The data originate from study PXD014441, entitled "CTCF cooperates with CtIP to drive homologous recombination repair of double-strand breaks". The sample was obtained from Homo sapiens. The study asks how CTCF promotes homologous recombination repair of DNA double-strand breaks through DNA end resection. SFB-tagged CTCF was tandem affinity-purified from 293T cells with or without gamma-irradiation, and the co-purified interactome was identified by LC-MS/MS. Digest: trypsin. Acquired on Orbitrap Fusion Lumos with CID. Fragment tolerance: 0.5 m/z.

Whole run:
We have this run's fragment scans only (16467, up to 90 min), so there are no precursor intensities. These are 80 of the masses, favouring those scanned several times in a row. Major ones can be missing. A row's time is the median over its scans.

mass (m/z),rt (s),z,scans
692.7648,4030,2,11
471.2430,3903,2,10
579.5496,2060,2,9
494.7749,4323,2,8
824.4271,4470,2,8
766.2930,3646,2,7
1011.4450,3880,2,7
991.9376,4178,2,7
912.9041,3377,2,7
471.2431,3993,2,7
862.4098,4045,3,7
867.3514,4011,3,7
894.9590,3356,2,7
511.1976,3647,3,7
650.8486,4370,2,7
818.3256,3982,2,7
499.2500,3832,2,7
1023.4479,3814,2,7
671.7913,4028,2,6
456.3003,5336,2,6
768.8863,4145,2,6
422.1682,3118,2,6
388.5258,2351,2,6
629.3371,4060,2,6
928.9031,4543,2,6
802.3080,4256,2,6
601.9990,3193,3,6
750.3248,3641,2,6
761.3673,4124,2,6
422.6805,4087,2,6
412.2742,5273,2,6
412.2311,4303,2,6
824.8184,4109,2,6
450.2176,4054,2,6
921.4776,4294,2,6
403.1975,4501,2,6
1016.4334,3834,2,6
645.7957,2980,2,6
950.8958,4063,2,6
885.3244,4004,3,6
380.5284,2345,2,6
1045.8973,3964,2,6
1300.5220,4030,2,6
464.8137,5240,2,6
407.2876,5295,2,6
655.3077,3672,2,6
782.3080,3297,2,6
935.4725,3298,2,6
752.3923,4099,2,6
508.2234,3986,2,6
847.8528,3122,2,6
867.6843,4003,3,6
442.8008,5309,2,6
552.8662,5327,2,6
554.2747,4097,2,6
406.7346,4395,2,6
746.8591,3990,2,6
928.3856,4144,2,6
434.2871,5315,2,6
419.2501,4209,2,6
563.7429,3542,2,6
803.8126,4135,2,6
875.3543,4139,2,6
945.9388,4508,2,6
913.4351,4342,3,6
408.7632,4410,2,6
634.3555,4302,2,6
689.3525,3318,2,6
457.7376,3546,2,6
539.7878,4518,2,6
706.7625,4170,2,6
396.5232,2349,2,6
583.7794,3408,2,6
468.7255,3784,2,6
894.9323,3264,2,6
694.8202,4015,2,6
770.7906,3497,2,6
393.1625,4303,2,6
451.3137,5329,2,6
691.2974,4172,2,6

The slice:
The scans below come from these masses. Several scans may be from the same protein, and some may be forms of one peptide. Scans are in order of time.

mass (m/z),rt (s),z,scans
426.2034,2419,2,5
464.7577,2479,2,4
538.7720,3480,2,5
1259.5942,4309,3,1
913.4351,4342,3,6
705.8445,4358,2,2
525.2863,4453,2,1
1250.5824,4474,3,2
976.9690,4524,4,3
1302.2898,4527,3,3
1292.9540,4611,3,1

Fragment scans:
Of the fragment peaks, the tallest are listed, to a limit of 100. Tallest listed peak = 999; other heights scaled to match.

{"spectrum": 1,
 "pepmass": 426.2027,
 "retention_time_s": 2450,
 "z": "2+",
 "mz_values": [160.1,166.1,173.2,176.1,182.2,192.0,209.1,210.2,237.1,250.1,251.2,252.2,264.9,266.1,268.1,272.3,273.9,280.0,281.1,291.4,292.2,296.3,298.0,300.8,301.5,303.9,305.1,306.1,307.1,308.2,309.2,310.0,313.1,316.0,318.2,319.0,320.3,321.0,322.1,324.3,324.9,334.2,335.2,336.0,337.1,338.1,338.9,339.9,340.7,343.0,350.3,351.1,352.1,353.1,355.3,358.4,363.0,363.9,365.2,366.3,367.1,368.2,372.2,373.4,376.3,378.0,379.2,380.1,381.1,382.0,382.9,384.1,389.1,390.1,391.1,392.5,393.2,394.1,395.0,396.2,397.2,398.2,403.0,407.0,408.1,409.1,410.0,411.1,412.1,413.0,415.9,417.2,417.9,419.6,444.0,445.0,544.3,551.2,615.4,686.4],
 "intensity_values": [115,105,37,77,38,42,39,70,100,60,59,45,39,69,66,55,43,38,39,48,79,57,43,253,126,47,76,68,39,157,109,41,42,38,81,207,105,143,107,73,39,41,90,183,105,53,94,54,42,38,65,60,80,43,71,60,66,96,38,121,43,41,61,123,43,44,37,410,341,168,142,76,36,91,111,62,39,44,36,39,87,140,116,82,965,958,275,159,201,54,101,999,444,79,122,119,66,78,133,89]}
Proposed peptide: [+27.9949]-HAAENPGK
P(correct): 85%
Also possible: none of these (15%)
From: Heterogeneous nuclear ribonucleoprotein U (HNRNPU, Q00839)
Fragment matches: 417.2 precursor-H2O++, 308.2 b3+, 615.4 y6+, 166.1 b1+, 237.1 b2+, 686.4 y7+, 551.2 b5+, 544.3 y5+

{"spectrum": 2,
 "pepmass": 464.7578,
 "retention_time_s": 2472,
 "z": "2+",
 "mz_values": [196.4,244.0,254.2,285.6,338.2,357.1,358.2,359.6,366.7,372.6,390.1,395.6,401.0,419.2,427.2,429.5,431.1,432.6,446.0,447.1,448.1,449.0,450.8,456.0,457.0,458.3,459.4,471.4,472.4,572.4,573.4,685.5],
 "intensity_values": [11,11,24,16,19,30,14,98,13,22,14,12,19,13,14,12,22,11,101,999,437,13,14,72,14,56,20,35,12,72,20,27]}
Proposed peptide: [+27.9949]-GSAITGPVAK
P(correct): 30%
Also possible: none of these (70%)
From: Large ribosomal subunit protein uL14 (RPL23, P62829), if the peptide is right
Fragment matches: 572.4 y6+, 456.0 precursor-H2O++, 458.3 b5+, 471.4 y5+, 357.1 b4+, 685.5 y7+, 459.4 b5+ iso1, 573.4 y6+ iso1, 472.4 y5+ iso1

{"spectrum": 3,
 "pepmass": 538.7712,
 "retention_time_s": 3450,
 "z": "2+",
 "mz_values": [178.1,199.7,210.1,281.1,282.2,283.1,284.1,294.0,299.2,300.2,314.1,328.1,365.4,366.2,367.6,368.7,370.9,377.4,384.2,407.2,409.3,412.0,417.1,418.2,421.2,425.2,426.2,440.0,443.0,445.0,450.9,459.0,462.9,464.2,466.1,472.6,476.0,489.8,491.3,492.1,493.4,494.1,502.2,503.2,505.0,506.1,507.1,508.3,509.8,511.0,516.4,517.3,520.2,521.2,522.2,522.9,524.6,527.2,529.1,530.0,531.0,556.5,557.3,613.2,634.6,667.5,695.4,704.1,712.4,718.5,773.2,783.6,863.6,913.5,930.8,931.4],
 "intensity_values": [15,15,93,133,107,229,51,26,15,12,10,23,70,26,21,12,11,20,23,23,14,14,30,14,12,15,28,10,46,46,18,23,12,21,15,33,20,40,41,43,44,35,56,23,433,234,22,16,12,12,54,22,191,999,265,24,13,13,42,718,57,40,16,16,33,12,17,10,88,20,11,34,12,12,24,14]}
Proposed peptide: [+27.9949]-NGQDLGVAFK
P(correct): 65%
Also possible: none of these (35%)
From: Heterogeneous nuclear ribonucleoprotein U (HNRNPU, Q00839), if the peptide is right
Fragment matches: 521.2 y5+, 530.0 precursor-H2O++, 522.2 y5+ iso1, 712.4 b7+, 365.4 y3+, 783.6 b8+, 634.6 y6+, 426.2 b4-NH3+, 328.1 b3+

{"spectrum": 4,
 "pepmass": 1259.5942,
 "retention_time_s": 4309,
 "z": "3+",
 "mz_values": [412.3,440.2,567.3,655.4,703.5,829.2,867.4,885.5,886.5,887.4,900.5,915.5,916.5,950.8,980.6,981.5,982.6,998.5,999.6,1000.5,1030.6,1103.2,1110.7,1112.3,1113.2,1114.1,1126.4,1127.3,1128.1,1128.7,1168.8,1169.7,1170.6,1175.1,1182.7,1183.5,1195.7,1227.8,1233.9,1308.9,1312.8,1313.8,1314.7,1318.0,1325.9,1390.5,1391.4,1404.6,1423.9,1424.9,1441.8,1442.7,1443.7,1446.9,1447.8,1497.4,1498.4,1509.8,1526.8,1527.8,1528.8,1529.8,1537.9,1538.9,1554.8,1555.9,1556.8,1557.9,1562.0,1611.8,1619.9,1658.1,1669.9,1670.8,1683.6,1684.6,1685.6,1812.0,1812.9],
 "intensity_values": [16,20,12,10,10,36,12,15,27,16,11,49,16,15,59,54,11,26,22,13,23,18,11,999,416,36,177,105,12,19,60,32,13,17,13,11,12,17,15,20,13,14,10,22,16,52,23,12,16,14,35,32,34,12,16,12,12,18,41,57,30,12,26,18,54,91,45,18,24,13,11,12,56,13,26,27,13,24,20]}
Proposed peptide: [+27.9949]-VGANGEVETLEQGELPPQEDPSWQKDPDYQPPAK
P(correct): 35%
Also possible: none of these (65%)
From: Transcriptional repressor CTCF (CTCF, P49711), if the peptide is right
Fragment matches: 1112.3 y19++, 1168.8 y20++, 980.6 b10-H2O+, 1554.8 b15+, 1390.5 y24++, 915.5 y8+, 1526.8 a15+, 829.2 y14++, 1441.8 b14+, 1442.7 b14+ iso1, 886.5 y15++, 998.5 b10+, 1562.0 y27++, 1030.6 y9+, 916.5 y8+ iso1

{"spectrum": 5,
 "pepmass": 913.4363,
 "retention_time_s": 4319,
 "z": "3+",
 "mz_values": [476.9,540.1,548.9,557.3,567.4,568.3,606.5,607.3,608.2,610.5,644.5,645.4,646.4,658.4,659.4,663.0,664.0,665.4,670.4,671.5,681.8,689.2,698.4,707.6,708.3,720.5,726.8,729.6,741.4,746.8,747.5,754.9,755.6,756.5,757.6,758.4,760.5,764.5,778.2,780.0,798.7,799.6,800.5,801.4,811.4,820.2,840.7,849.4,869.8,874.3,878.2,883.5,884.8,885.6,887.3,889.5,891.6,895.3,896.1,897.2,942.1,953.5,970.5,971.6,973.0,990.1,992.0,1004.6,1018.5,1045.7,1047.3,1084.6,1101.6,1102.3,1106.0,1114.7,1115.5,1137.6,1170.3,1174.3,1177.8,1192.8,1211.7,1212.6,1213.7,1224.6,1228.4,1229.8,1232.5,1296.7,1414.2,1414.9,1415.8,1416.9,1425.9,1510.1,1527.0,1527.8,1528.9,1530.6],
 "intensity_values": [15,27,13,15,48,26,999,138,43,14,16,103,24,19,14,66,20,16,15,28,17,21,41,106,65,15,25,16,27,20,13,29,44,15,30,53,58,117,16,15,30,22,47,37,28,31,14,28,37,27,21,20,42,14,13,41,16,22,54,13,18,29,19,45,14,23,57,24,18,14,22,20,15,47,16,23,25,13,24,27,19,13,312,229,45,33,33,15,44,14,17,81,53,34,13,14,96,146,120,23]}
Proposed peptide: VGANGEVETLEQ[+0.9840]GELPPQEDPSWQK
P(correct): 70%
Also possible: VGAN[+0.9840]GEVETLEQGELPPQEDPSWQK (25%)
From: Transcriptional repressor CTCF (CTCF, P49711)
Fragment matches under the best match: 606.5 y10++, 1211.7 y10+, 1212.6 y10+ iso1, 1527.8 b15+, 1528.9 b15+ iso1, 764.5 b15++, 707.6 b14++, 645.4 y5+, 663.0 y11++, 760.5 y6+, 992.0 y17++, 889.5 y7+, 953.5 b10-NH3+, 646.4 y5+ iso1, 990.1 b19++, 1114.7 y9+

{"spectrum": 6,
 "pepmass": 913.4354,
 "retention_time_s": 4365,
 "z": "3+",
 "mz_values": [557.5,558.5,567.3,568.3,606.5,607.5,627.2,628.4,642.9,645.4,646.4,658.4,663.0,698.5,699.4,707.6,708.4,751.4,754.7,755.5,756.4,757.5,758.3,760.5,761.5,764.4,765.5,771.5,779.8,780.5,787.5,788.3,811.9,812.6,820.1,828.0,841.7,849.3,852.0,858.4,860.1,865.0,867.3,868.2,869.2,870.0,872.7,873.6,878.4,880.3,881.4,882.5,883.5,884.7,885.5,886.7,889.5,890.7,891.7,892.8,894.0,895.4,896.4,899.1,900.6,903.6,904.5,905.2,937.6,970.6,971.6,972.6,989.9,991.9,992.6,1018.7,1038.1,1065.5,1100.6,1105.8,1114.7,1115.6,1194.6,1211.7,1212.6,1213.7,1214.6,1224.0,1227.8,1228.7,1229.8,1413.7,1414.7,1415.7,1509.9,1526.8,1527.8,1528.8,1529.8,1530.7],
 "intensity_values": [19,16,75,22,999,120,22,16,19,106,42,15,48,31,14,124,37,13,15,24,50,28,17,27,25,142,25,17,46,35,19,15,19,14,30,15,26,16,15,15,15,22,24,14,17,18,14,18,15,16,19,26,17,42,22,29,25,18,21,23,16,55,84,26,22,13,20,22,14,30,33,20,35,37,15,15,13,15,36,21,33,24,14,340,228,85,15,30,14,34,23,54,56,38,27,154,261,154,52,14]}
Proposed peptide: VGAN[+0.9840]GEVETLEQGELPPQEDPSWQK
P(correct): 85%
Also possible: none of these (15%)
From: Transcriptional repressor CTCF (CTCF, P49711)
Fragment matches: 606.5 y10++, 1211.7 y10+, 1527.8 b15+, 1212.6 y10+ iso1, 1528.8 b15+ iso1, 764.4 b15++, 645.4 y5+, 1414.7 b14+, 646.4 y5+ iso1, 884.7 y15++, 1415.7 b14+ iso1, 1100.6 b11+, 1228.7 b12+, 971.6 b10+, 1114.7 y9+, 820.1 y14++, 760.5 y6+, 889.5 y7+, 1115.6 y9+ iso1, 1229.8 b12+ iso1, 1105.8 y19++, 972.6 b10+ iso1, 890.7 y7+ iso1

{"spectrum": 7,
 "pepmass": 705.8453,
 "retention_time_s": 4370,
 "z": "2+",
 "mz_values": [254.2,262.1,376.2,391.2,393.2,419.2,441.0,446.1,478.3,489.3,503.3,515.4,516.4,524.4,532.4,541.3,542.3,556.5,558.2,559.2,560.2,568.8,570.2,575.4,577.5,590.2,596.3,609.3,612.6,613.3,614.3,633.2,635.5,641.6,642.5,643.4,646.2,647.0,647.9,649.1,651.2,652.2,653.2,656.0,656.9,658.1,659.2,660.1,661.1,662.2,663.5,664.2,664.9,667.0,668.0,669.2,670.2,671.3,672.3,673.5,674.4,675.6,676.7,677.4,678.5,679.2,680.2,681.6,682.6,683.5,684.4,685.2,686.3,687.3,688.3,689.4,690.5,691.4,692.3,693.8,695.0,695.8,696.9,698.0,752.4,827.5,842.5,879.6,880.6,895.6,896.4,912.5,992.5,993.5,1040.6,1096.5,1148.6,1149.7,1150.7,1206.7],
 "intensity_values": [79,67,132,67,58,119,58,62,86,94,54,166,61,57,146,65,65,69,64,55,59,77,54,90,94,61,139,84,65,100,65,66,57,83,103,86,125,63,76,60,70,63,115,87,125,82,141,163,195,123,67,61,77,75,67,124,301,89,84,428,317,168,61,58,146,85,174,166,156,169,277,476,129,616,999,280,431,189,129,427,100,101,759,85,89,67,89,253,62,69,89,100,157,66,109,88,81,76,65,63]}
Proposed peptide: unknown

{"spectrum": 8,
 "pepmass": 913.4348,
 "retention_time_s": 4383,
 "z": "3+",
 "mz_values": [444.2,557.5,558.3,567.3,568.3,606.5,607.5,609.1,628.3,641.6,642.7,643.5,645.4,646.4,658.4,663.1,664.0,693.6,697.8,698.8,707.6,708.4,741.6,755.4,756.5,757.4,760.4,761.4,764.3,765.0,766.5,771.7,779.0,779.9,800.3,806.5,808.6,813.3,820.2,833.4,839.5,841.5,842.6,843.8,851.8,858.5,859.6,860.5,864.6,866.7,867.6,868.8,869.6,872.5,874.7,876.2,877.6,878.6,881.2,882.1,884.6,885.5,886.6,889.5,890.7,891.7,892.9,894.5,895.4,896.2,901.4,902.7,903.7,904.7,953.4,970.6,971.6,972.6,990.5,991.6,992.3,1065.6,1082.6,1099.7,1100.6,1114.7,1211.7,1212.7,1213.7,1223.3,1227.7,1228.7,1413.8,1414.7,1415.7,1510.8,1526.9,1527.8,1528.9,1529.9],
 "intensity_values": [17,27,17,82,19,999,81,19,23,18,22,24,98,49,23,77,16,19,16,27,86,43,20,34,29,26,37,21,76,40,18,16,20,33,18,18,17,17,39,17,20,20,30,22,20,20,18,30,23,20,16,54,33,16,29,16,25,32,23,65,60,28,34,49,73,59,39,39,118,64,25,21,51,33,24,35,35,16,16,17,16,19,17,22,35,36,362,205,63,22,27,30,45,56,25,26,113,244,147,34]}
The same precursor as scan 6 and at about the same time. Shared peaks include that scan's y5+, y6+, y7+, y9+, y10+, y10++, y14++ and y15++.
Proposed peptide: VGAN[+0.9840]GEVETLEQGELPPQEDPSWQK
P(correct): 90%
Also possible: none in contention
From: Transcriptional repressor CTCF (CTCF, P49711)
Fragment matches: 606.5 y10++, 1211.7 y10+, 1527.8 b15+, 1212.7 y10+ iso1, 1528.9 b15+ iso1, 645.4 y5+, 707.6 b14++, 884.6 y15++, 1414.7 b14+, 646.4 y5+ iso1, 889.5 y7+, 820.2 y14++, 760.4 y6+, 1114.7 y9+, 1100.6 b11+, 1228.7 b12+, 1510.8 y13+, 1415.7 b14+ iso1, 628.3 b7+, 761.4 y6+ iso1

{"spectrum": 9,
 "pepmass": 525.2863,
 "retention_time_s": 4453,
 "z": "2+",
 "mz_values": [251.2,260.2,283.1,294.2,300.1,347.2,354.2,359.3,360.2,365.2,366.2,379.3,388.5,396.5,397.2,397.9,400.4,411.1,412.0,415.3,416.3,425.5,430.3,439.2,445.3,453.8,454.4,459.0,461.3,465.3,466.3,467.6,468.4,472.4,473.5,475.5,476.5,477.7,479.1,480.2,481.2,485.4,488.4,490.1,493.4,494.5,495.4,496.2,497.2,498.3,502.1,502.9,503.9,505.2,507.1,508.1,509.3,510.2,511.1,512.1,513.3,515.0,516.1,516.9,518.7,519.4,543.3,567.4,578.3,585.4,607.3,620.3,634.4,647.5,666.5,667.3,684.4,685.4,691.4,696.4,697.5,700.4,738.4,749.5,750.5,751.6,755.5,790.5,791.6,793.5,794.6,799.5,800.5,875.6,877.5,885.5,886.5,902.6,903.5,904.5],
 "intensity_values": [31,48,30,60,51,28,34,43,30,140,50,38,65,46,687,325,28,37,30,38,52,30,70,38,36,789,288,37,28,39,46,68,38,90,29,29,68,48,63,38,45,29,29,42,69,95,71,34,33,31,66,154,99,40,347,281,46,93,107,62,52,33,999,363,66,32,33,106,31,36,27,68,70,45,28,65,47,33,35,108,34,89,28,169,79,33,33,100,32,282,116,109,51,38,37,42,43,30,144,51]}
Proposed peptide: [+27.9949]-DLPEHAVLK
P(correct): 65%
Also possible: none of these (35%)
From: Heterogeneous nuclear ribonucleoprotein U (HNRNPU, Q00839), if the peptide is right
Fragment matches: 516.1 precursor-H2O++, 453.8 y8++, 397.2 y7++, 793.5 y7+, 903.5 b8+, 794.6 y7+ iso1, 696.4 y6+, 567.4 y5+, 790.5 b7+, 430.3 y4+, 620.3 b5+, 904.5 b8+ iso1, 260.2 y2+, 359.3 y3+, 885.5 b8-H2O+, 465.3 b4-H2O+, 691.4 b6+, 354.2 b3+, 697.5 y6+ iso1, 791.6 b7+ iso1

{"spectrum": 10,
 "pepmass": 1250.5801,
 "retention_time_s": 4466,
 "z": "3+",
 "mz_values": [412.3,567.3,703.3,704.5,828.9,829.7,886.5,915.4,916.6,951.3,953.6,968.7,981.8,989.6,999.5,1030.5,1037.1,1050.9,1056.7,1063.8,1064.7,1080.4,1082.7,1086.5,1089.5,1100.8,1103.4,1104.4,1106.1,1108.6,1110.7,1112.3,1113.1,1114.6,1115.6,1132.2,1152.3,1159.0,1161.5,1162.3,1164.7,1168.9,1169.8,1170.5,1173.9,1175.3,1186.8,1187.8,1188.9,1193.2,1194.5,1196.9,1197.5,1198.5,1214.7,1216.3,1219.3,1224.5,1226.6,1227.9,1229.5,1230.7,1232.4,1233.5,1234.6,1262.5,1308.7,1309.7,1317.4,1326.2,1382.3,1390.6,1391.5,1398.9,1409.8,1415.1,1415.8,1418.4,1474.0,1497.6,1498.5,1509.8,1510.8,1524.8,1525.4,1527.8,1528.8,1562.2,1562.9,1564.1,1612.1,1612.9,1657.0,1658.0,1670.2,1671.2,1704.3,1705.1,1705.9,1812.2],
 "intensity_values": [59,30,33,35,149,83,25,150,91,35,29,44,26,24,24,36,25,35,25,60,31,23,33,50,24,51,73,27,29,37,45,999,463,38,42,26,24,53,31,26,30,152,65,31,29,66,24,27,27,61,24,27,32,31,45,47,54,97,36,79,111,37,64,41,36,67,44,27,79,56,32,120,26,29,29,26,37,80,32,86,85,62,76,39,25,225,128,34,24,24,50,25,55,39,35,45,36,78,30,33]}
Proposed peptide: VGANGEVETLEQ[+0.9840]GELPPQEDPSWQKDPDYQPPAK
P(correct): 20%
Also possible: VGANGEVETLEQGELPPQ[+0.9840]EDPSWQKDPDYQPPAK (5%); none of these (75%)
From: Transcriptional repressor CTCF (CTCF, P49711), if the peptide is right
Fragment matches under the best match: 1112.3 y19++, 1527.8 b15+, 1168.9 y20++, 915.4 y8+, 828.9 y14++, 1528.8 b15+ iso1, 1390.6 y24++, 916.6 y8+ iso1, 1497.6 y26++, 1509.8 b15-H2O+, 412.3 y4+, 1326.2 y23++, 1030.5 y9+, 1562.2 y27++, 703.3 y6+

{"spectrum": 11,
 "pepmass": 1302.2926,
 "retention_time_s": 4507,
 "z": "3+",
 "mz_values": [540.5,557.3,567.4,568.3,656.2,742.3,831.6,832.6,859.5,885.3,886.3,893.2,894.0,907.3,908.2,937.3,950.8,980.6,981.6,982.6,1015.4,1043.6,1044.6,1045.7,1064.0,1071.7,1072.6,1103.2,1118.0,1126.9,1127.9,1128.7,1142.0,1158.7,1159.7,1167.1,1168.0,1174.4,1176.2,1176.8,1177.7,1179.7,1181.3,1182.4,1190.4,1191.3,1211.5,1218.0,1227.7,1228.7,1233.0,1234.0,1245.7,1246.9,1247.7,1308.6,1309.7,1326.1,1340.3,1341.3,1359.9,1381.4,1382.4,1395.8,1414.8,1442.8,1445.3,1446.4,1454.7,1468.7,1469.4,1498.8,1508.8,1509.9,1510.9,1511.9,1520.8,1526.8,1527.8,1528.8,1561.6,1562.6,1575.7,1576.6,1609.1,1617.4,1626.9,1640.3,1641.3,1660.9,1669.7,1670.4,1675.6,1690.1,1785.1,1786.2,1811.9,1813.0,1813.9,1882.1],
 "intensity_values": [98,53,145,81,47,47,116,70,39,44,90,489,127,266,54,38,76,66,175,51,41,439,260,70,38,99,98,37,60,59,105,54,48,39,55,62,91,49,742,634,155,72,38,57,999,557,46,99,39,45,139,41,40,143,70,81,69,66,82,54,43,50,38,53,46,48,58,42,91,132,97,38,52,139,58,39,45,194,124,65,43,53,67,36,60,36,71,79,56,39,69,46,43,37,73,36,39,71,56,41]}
Proposed peptide: [+27.9949]-VGANGEVETLEQGELPPQEDPSWQKDPDYQPPAKK
P(correct): 30%
Also possible: none of these (70%)
From: Transcriptional repressor CTCF (CTCF, P49711), if the peptide is right
Fragment matches: 1176.2 y20++, 893.2 y15++, 1043.6 y9+, 1044.6 y9+ iso1, 1526.8 a15+, 981.6 b10-NH3+, 1233.0 y21++, 831.6 y7+, 1127.9 y19++, 540.5 y5+, 1785.1 y15+, 832.6 y7+ iso1, 980.6 b10-H2O+, 982.6 b10-NH3+ iso1, 1414.8 y12+, 1561.6 y27++, 1675.6 y29++, 1882.1 y16-H2O+, 1158.7 y10+, 1786.2 y15+ iso1

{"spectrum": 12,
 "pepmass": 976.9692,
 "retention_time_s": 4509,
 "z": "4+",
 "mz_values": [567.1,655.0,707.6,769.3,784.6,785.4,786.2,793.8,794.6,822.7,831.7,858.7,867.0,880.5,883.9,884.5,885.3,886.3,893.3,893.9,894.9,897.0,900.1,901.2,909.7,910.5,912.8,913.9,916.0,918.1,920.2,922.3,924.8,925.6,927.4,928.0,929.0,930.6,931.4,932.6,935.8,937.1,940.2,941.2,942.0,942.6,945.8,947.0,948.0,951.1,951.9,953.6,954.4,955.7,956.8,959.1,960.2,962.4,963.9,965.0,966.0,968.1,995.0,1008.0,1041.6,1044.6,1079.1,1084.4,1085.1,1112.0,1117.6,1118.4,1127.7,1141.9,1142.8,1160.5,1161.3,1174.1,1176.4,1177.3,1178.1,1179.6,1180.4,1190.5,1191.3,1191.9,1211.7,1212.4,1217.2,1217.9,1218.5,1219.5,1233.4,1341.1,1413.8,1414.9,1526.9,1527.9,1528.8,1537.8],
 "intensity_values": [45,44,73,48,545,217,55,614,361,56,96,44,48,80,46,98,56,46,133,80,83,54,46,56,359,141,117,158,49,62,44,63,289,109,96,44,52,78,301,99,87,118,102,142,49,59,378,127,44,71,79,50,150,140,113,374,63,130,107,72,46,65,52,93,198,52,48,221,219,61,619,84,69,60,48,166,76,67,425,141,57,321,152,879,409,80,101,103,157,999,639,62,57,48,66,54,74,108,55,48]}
Proposed peptide: [+27.9949]-VGANGEVETLEQGELPPQEDPSWQKDPDYQPPAKK
P(correct): 25%
Also possible: none of these (75%)
From: Transcriptional repressor CTCF (CTCF, P49711), if the peptide is right
Fragment matches: 1117.6 y29+++, 784.6 y20+++, 1176.4 y20++, 1179.6 y31+++, 1084.4 y28+++, 1160.5 y30+++, 893.3 y15++, 885.3 b9+, 1079.1 y18++

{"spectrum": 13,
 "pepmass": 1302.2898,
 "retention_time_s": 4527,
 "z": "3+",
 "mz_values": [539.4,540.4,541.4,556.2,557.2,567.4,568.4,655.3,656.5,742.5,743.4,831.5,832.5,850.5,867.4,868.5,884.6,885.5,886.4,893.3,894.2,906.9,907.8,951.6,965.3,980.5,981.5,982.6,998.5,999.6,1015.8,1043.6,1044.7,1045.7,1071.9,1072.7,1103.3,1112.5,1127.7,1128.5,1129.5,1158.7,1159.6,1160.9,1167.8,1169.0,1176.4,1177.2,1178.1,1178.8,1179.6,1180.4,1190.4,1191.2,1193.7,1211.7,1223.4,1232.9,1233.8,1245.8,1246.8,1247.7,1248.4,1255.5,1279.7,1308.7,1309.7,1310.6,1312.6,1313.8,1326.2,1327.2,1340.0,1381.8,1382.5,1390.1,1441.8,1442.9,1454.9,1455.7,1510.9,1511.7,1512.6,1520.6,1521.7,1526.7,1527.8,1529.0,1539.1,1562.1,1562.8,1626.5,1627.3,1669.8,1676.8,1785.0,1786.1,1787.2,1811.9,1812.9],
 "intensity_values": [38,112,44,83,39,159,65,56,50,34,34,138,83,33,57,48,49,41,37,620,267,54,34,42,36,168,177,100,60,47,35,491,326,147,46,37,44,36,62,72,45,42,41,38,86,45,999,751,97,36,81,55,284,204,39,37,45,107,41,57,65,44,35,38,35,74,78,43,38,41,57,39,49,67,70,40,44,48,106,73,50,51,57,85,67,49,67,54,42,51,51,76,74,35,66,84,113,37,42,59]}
Proposed peptide: [+27.9949]-VGANGEVETLEQGELPPQEDPSWQKDPDYQPPAKK
P(correct): 35%
Also possible: none of these (65%)
From: Transcriptional repressor CTCF (CTCF, P49711), if the peptide is right
Fragment matches: 1176.4 y20++, 893.3 y15++, 1043.6 y9+, 1044.7 y9+ iso1, 981.5 b10-NH3+, 980.5 b10-H2O+, 831.5 y7+, 1786.1 y15+ iso1, 540.4 y5+, 1232.9 y21++, 982.6 b10-NH3+ iso1, 1785.0 y15+, 556.2 b6+, 832.5 y7+ iso1, 1179.6 y31+++, 998.5 b10+, 867.4 b9-H2O+, 655.3 b7+, 1510.9 y26++, 1442.9 b14+ iso1, 999.6 b10+ iso1, 541.4 y5+ iso1, 1441.8 b14+, 1158.7 y10+, 557.2 b6+ iso1, 1255.5 b12+, 1312.6 b13+

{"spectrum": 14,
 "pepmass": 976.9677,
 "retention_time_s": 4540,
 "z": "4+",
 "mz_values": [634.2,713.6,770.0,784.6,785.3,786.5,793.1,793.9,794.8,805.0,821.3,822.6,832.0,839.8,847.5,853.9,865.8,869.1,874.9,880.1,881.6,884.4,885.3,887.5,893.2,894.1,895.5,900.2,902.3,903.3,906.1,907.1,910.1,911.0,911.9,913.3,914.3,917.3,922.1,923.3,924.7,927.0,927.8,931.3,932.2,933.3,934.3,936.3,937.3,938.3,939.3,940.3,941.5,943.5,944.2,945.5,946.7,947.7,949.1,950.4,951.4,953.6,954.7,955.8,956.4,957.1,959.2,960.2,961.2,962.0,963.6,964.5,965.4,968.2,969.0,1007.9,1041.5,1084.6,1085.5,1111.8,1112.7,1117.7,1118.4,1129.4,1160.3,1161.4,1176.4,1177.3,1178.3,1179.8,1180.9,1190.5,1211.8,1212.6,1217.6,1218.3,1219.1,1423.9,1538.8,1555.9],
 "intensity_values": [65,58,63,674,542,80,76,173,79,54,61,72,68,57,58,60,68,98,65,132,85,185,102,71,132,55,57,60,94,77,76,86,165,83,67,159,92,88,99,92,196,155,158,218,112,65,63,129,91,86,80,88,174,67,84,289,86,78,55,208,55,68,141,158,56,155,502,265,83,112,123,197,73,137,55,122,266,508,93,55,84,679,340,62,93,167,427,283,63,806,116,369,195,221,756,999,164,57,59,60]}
Proposed peptide: no confident match

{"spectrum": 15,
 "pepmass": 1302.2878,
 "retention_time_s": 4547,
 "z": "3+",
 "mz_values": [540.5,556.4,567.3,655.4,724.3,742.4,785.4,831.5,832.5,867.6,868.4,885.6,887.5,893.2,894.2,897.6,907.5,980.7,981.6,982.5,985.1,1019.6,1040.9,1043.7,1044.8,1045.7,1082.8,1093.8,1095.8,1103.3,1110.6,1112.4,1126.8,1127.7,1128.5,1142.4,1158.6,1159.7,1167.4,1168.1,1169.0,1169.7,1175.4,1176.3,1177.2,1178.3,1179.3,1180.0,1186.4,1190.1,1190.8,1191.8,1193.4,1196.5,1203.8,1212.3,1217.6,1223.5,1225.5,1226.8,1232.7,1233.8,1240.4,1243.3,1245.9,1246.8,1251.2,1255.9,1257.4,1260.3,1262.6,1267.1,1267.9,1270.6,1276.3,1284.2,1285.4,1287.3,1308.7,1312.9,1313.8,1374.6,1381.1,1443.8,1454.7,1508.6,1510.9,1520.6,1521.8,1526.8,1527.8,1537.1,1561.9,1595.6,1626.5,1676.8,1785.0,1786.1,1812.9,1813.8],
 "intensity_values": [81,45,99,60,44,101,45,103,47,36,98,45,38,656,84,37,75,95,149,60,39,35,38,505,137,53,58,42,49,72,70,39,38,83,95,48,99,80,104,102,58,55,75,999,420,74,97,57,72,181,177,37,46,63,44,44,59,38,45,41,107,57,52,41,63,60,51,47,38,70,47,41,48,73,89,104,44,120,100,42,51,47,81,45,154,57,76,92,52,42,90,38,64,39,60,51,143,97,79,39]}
Proposed peptide: [+27.9949]-VGANGEVETLEQGELPPQEDPSWQKDPDYQPPAKK
P(correct): 35%
Also possible: none of these (65%)
From: Transcriptional repressor CTCF (CTCF, P49711), if the peptide is right
Fragment matches: 1176.3 y20++, 893.2 y15++, 1043.7 y9+, 1454.7 y25++, 981.6 b10-NH3+, 1785.0 y15+, 1044.8 y9+ iso1, 1232.7 y21++, 1167.4 y20-H2O++, 831.5 y7+, 1158.6 y10+, 868.4 b9-NH3+, 1786.1 y15+ iso1, 1179.3 y31+++, 1127.7 y19++ or b11+, 540.5 y5+, 1159.7 y10+ iso1, 1510.9 y26++, 1110.6 b11-NH3+, 655.4 b7+, 982.5 b10-NH3+ iso1, 832.5 y7+ iso1, 885.6 b9+, 556.4 b6+

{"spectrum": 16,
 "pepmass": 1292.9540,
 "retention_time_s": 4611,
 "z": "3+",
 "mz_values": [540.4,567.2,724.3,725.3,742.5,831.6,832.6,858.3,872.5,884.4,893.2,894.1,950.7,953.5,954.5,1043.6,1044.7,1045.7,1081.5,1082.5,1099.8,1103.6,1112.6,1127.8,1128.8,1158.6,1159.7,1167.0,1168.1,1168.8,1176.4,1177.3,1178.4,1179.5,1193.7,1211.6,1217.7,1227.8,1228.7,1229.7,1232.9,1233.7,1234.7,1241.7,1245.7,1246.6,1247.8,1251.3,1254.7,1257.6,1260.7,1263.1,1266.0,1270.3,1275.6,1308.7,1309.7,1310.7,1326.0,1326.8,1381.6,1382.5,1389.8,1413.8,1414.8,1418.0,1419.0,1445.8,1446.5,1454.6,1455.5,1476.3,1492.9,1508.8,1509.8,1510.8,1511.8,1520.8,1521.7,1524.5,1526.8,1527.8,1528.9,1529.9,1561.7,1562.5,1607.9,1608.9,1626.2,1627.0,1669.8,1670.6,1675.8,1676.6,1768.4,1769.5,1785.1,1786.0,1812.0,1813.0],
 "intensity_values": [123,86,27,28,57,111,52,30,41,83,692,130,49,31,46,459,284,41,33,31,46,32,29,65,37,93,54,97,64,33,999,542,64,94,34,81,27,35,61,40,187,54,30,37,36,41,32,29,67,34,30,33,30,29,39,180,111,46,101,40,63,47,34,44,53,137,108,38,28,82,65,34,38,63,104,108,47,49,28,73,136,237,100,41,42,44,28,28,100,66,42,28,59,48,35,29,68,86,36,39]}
Proposed peptide: VGANGEVETLEQGELPPQEDPSWQKDPDYQPPAKK
P(correct): 99%
Also possible: none in contention
From: Transcriptional repressor CTCF (CTCF, P49711)
Fragment matches: 1176.4 y20++, 893.2 y15++, 1043.6 y9+, 1044.7 y9+ iso1, 1232.9 y21++, 1418.0 b26++, 1526.8 b15+, 540.4 y5+, 831.6 y7+, 1510.8 y26++, 1509.8 b15-NH3+, 1326.0 y23++, 1626.2 y28++, 1167.0 y20-H2O++, 1179.5 y31+++, 1158.6 y10+, 1786.0 y15+ iso1, 884.4 y23+++, 1454.6 y25++, 1785.1 y15+, 1508.8 b15-H2O+, 1159.7 y10+ iso1, 1414.8 y12+, 832.6 y7+ iso1, 1413.8 b14+, 1768.4 y31++, 1389.8 y24++, 953.5 b10-NH3+

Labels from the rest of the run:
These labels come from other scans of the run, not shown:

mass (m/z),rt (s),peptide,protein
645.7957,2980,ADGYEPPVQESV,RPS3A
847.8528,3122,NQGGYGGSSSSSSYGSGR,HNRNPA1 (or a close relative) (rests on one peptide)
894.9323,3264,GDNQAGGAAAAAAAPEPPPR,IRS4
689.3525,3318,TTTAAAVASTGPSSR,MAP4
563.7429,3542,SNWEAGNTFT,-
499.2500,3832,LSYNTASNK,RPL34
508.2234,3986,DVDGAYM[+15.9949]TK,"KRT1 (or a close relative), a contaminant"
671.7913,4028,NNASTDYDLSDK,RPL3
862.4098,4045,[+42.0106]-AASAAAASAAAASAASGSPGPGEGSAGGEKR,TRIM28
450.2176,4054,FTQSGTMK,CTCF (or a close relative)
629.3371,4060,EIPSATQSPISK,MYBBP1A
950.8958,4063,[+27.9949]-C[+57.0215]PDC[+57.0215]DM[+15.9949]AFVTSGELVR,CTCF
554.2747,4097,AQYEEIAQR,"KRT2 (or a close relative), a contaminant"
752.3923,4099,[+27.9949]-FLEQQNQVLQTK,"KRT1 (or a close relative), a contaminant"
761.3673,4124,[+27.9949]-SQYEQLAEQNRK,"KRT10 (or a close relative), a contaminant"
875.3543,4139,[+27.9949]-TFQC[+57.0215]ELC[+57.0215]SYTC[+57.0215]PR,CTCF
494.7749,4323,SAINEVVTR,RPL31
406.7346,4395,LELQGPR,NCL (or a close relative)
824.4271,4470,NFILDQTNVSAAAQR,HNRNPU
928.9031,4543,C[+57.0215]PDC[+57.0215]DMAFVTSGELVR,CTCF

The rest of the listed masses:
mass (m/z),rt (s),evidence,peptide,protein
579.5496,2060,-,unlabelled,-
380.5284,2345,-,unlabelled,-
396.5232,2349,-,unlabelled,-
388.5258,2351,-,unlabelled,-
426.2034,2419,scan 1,[+27.9949]-HAAENPGK,HNRNPU
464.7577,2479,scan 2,[+27.9949]-GSAITGPVAK (only a guess),"RPL23, if the peptide is right"
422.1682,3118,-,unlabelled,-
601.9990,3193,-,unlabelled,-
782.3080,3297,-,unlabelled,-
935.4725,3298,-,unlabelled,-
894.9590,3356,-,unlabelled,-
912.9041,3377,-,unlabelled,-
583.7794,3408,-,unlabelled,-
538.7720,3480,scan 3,[+27.9949]-NGQDLGVAFK (uncertain),"HNRNPU, if the peptide is right"
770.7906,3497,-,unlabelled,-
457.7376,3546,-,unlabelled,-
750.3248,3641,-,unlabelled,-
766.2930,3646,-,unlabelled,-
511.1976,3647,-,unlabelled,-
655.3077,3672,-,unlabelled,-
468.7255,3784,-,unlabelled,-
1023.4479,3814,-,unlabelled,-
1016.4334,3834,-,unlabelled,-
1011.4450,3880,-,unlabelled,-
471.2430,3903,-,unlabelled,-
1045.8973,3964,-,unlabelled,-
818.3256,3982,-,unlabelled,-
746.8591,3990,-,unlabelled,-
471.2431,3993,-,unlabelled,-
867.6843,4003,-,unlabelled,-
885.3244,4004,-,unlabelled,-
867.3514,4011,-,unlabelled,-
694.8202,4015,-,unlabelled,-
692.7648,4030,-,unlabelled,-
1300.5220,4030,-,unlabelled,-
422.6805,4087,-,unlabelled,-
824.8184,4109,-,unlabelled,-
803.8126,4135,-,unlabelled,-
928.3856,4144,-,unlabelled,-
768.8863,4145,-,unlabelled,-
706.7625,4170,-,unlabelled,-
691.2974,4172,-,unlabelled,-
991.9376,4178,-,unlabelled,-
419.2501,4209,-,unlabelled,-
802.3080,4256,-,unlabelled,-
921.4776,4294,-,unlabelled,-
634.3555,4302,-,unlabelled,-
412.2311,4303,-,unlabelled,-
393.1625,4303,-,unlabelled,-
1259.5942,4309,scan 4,[+27.9949]-VGANGEVETLEQGELPPQEDPSWQKDPDYQPPAK (only a guess),"CTCF, if the peptide is right"
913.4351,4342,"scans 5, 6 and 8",VGAN[+0.9840]GEVETLEQGELPPQEDPSWQK,CTCF
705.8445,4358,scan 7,unlabelled,-
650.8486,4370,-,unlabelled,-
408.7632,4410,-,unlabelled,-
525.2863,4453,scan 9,[+27.9949]-DLPEHAVLK (uncertain),"HNRNPU, if the peptide is right"
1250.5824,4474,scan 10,VGANGEVETLEQ[+0.9840]GELPPQEDPSWQKDPDYQPPAK (only a guess),"CTCF, if the peptide is right"
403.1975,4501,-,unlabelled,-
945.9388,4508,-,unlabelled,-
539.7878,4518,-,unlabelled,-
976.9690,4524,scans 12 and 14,[+27.9949]-VGANGEVETLEQGELPPQEDPSWQKDPDYQPPAKK (only a guess),"CTCF, if the peptide is right"
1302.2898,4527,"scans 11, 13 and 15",[+27.9949]-VGANGEVETLEQGELPPQEDPSWQKDPDYQPPAKK (only a guess),"CTCF, if the peptide is right"
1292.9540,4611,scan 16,VGANGEVETLEQGELPPQEDPSWQKDPDYQPPAKK,CTCF
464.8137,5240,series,"probably a PEG-type polymer or detergent, one of a series with steps of C2H4O",-
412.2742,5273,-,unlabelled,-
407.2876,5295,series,"probably a PEG-type polymer or detergent, one of a series with steps of C2H4O",-
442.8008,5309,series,"probably a PEG-type polymer or detergent, one of a series with steps of C2H4O",-
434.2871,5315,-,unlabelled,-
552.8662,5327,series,"probably a PEG-type polymer or detergent, one of a series with steps of C2H4O",-
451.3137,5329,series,"probably a PEG-type polymer or detergent, one of a series with steps of C2H4O",-
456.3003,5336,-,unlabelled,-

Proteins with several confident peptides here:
- Scans 5, 6, 8 and 16: 2 peptides of Transcriptional repressor CTCF (CTCF, P49711). These scans cover residues 169-203 of its 727 residues. Scans 4, 10, 11, 12, 13 and 15 may belong here too.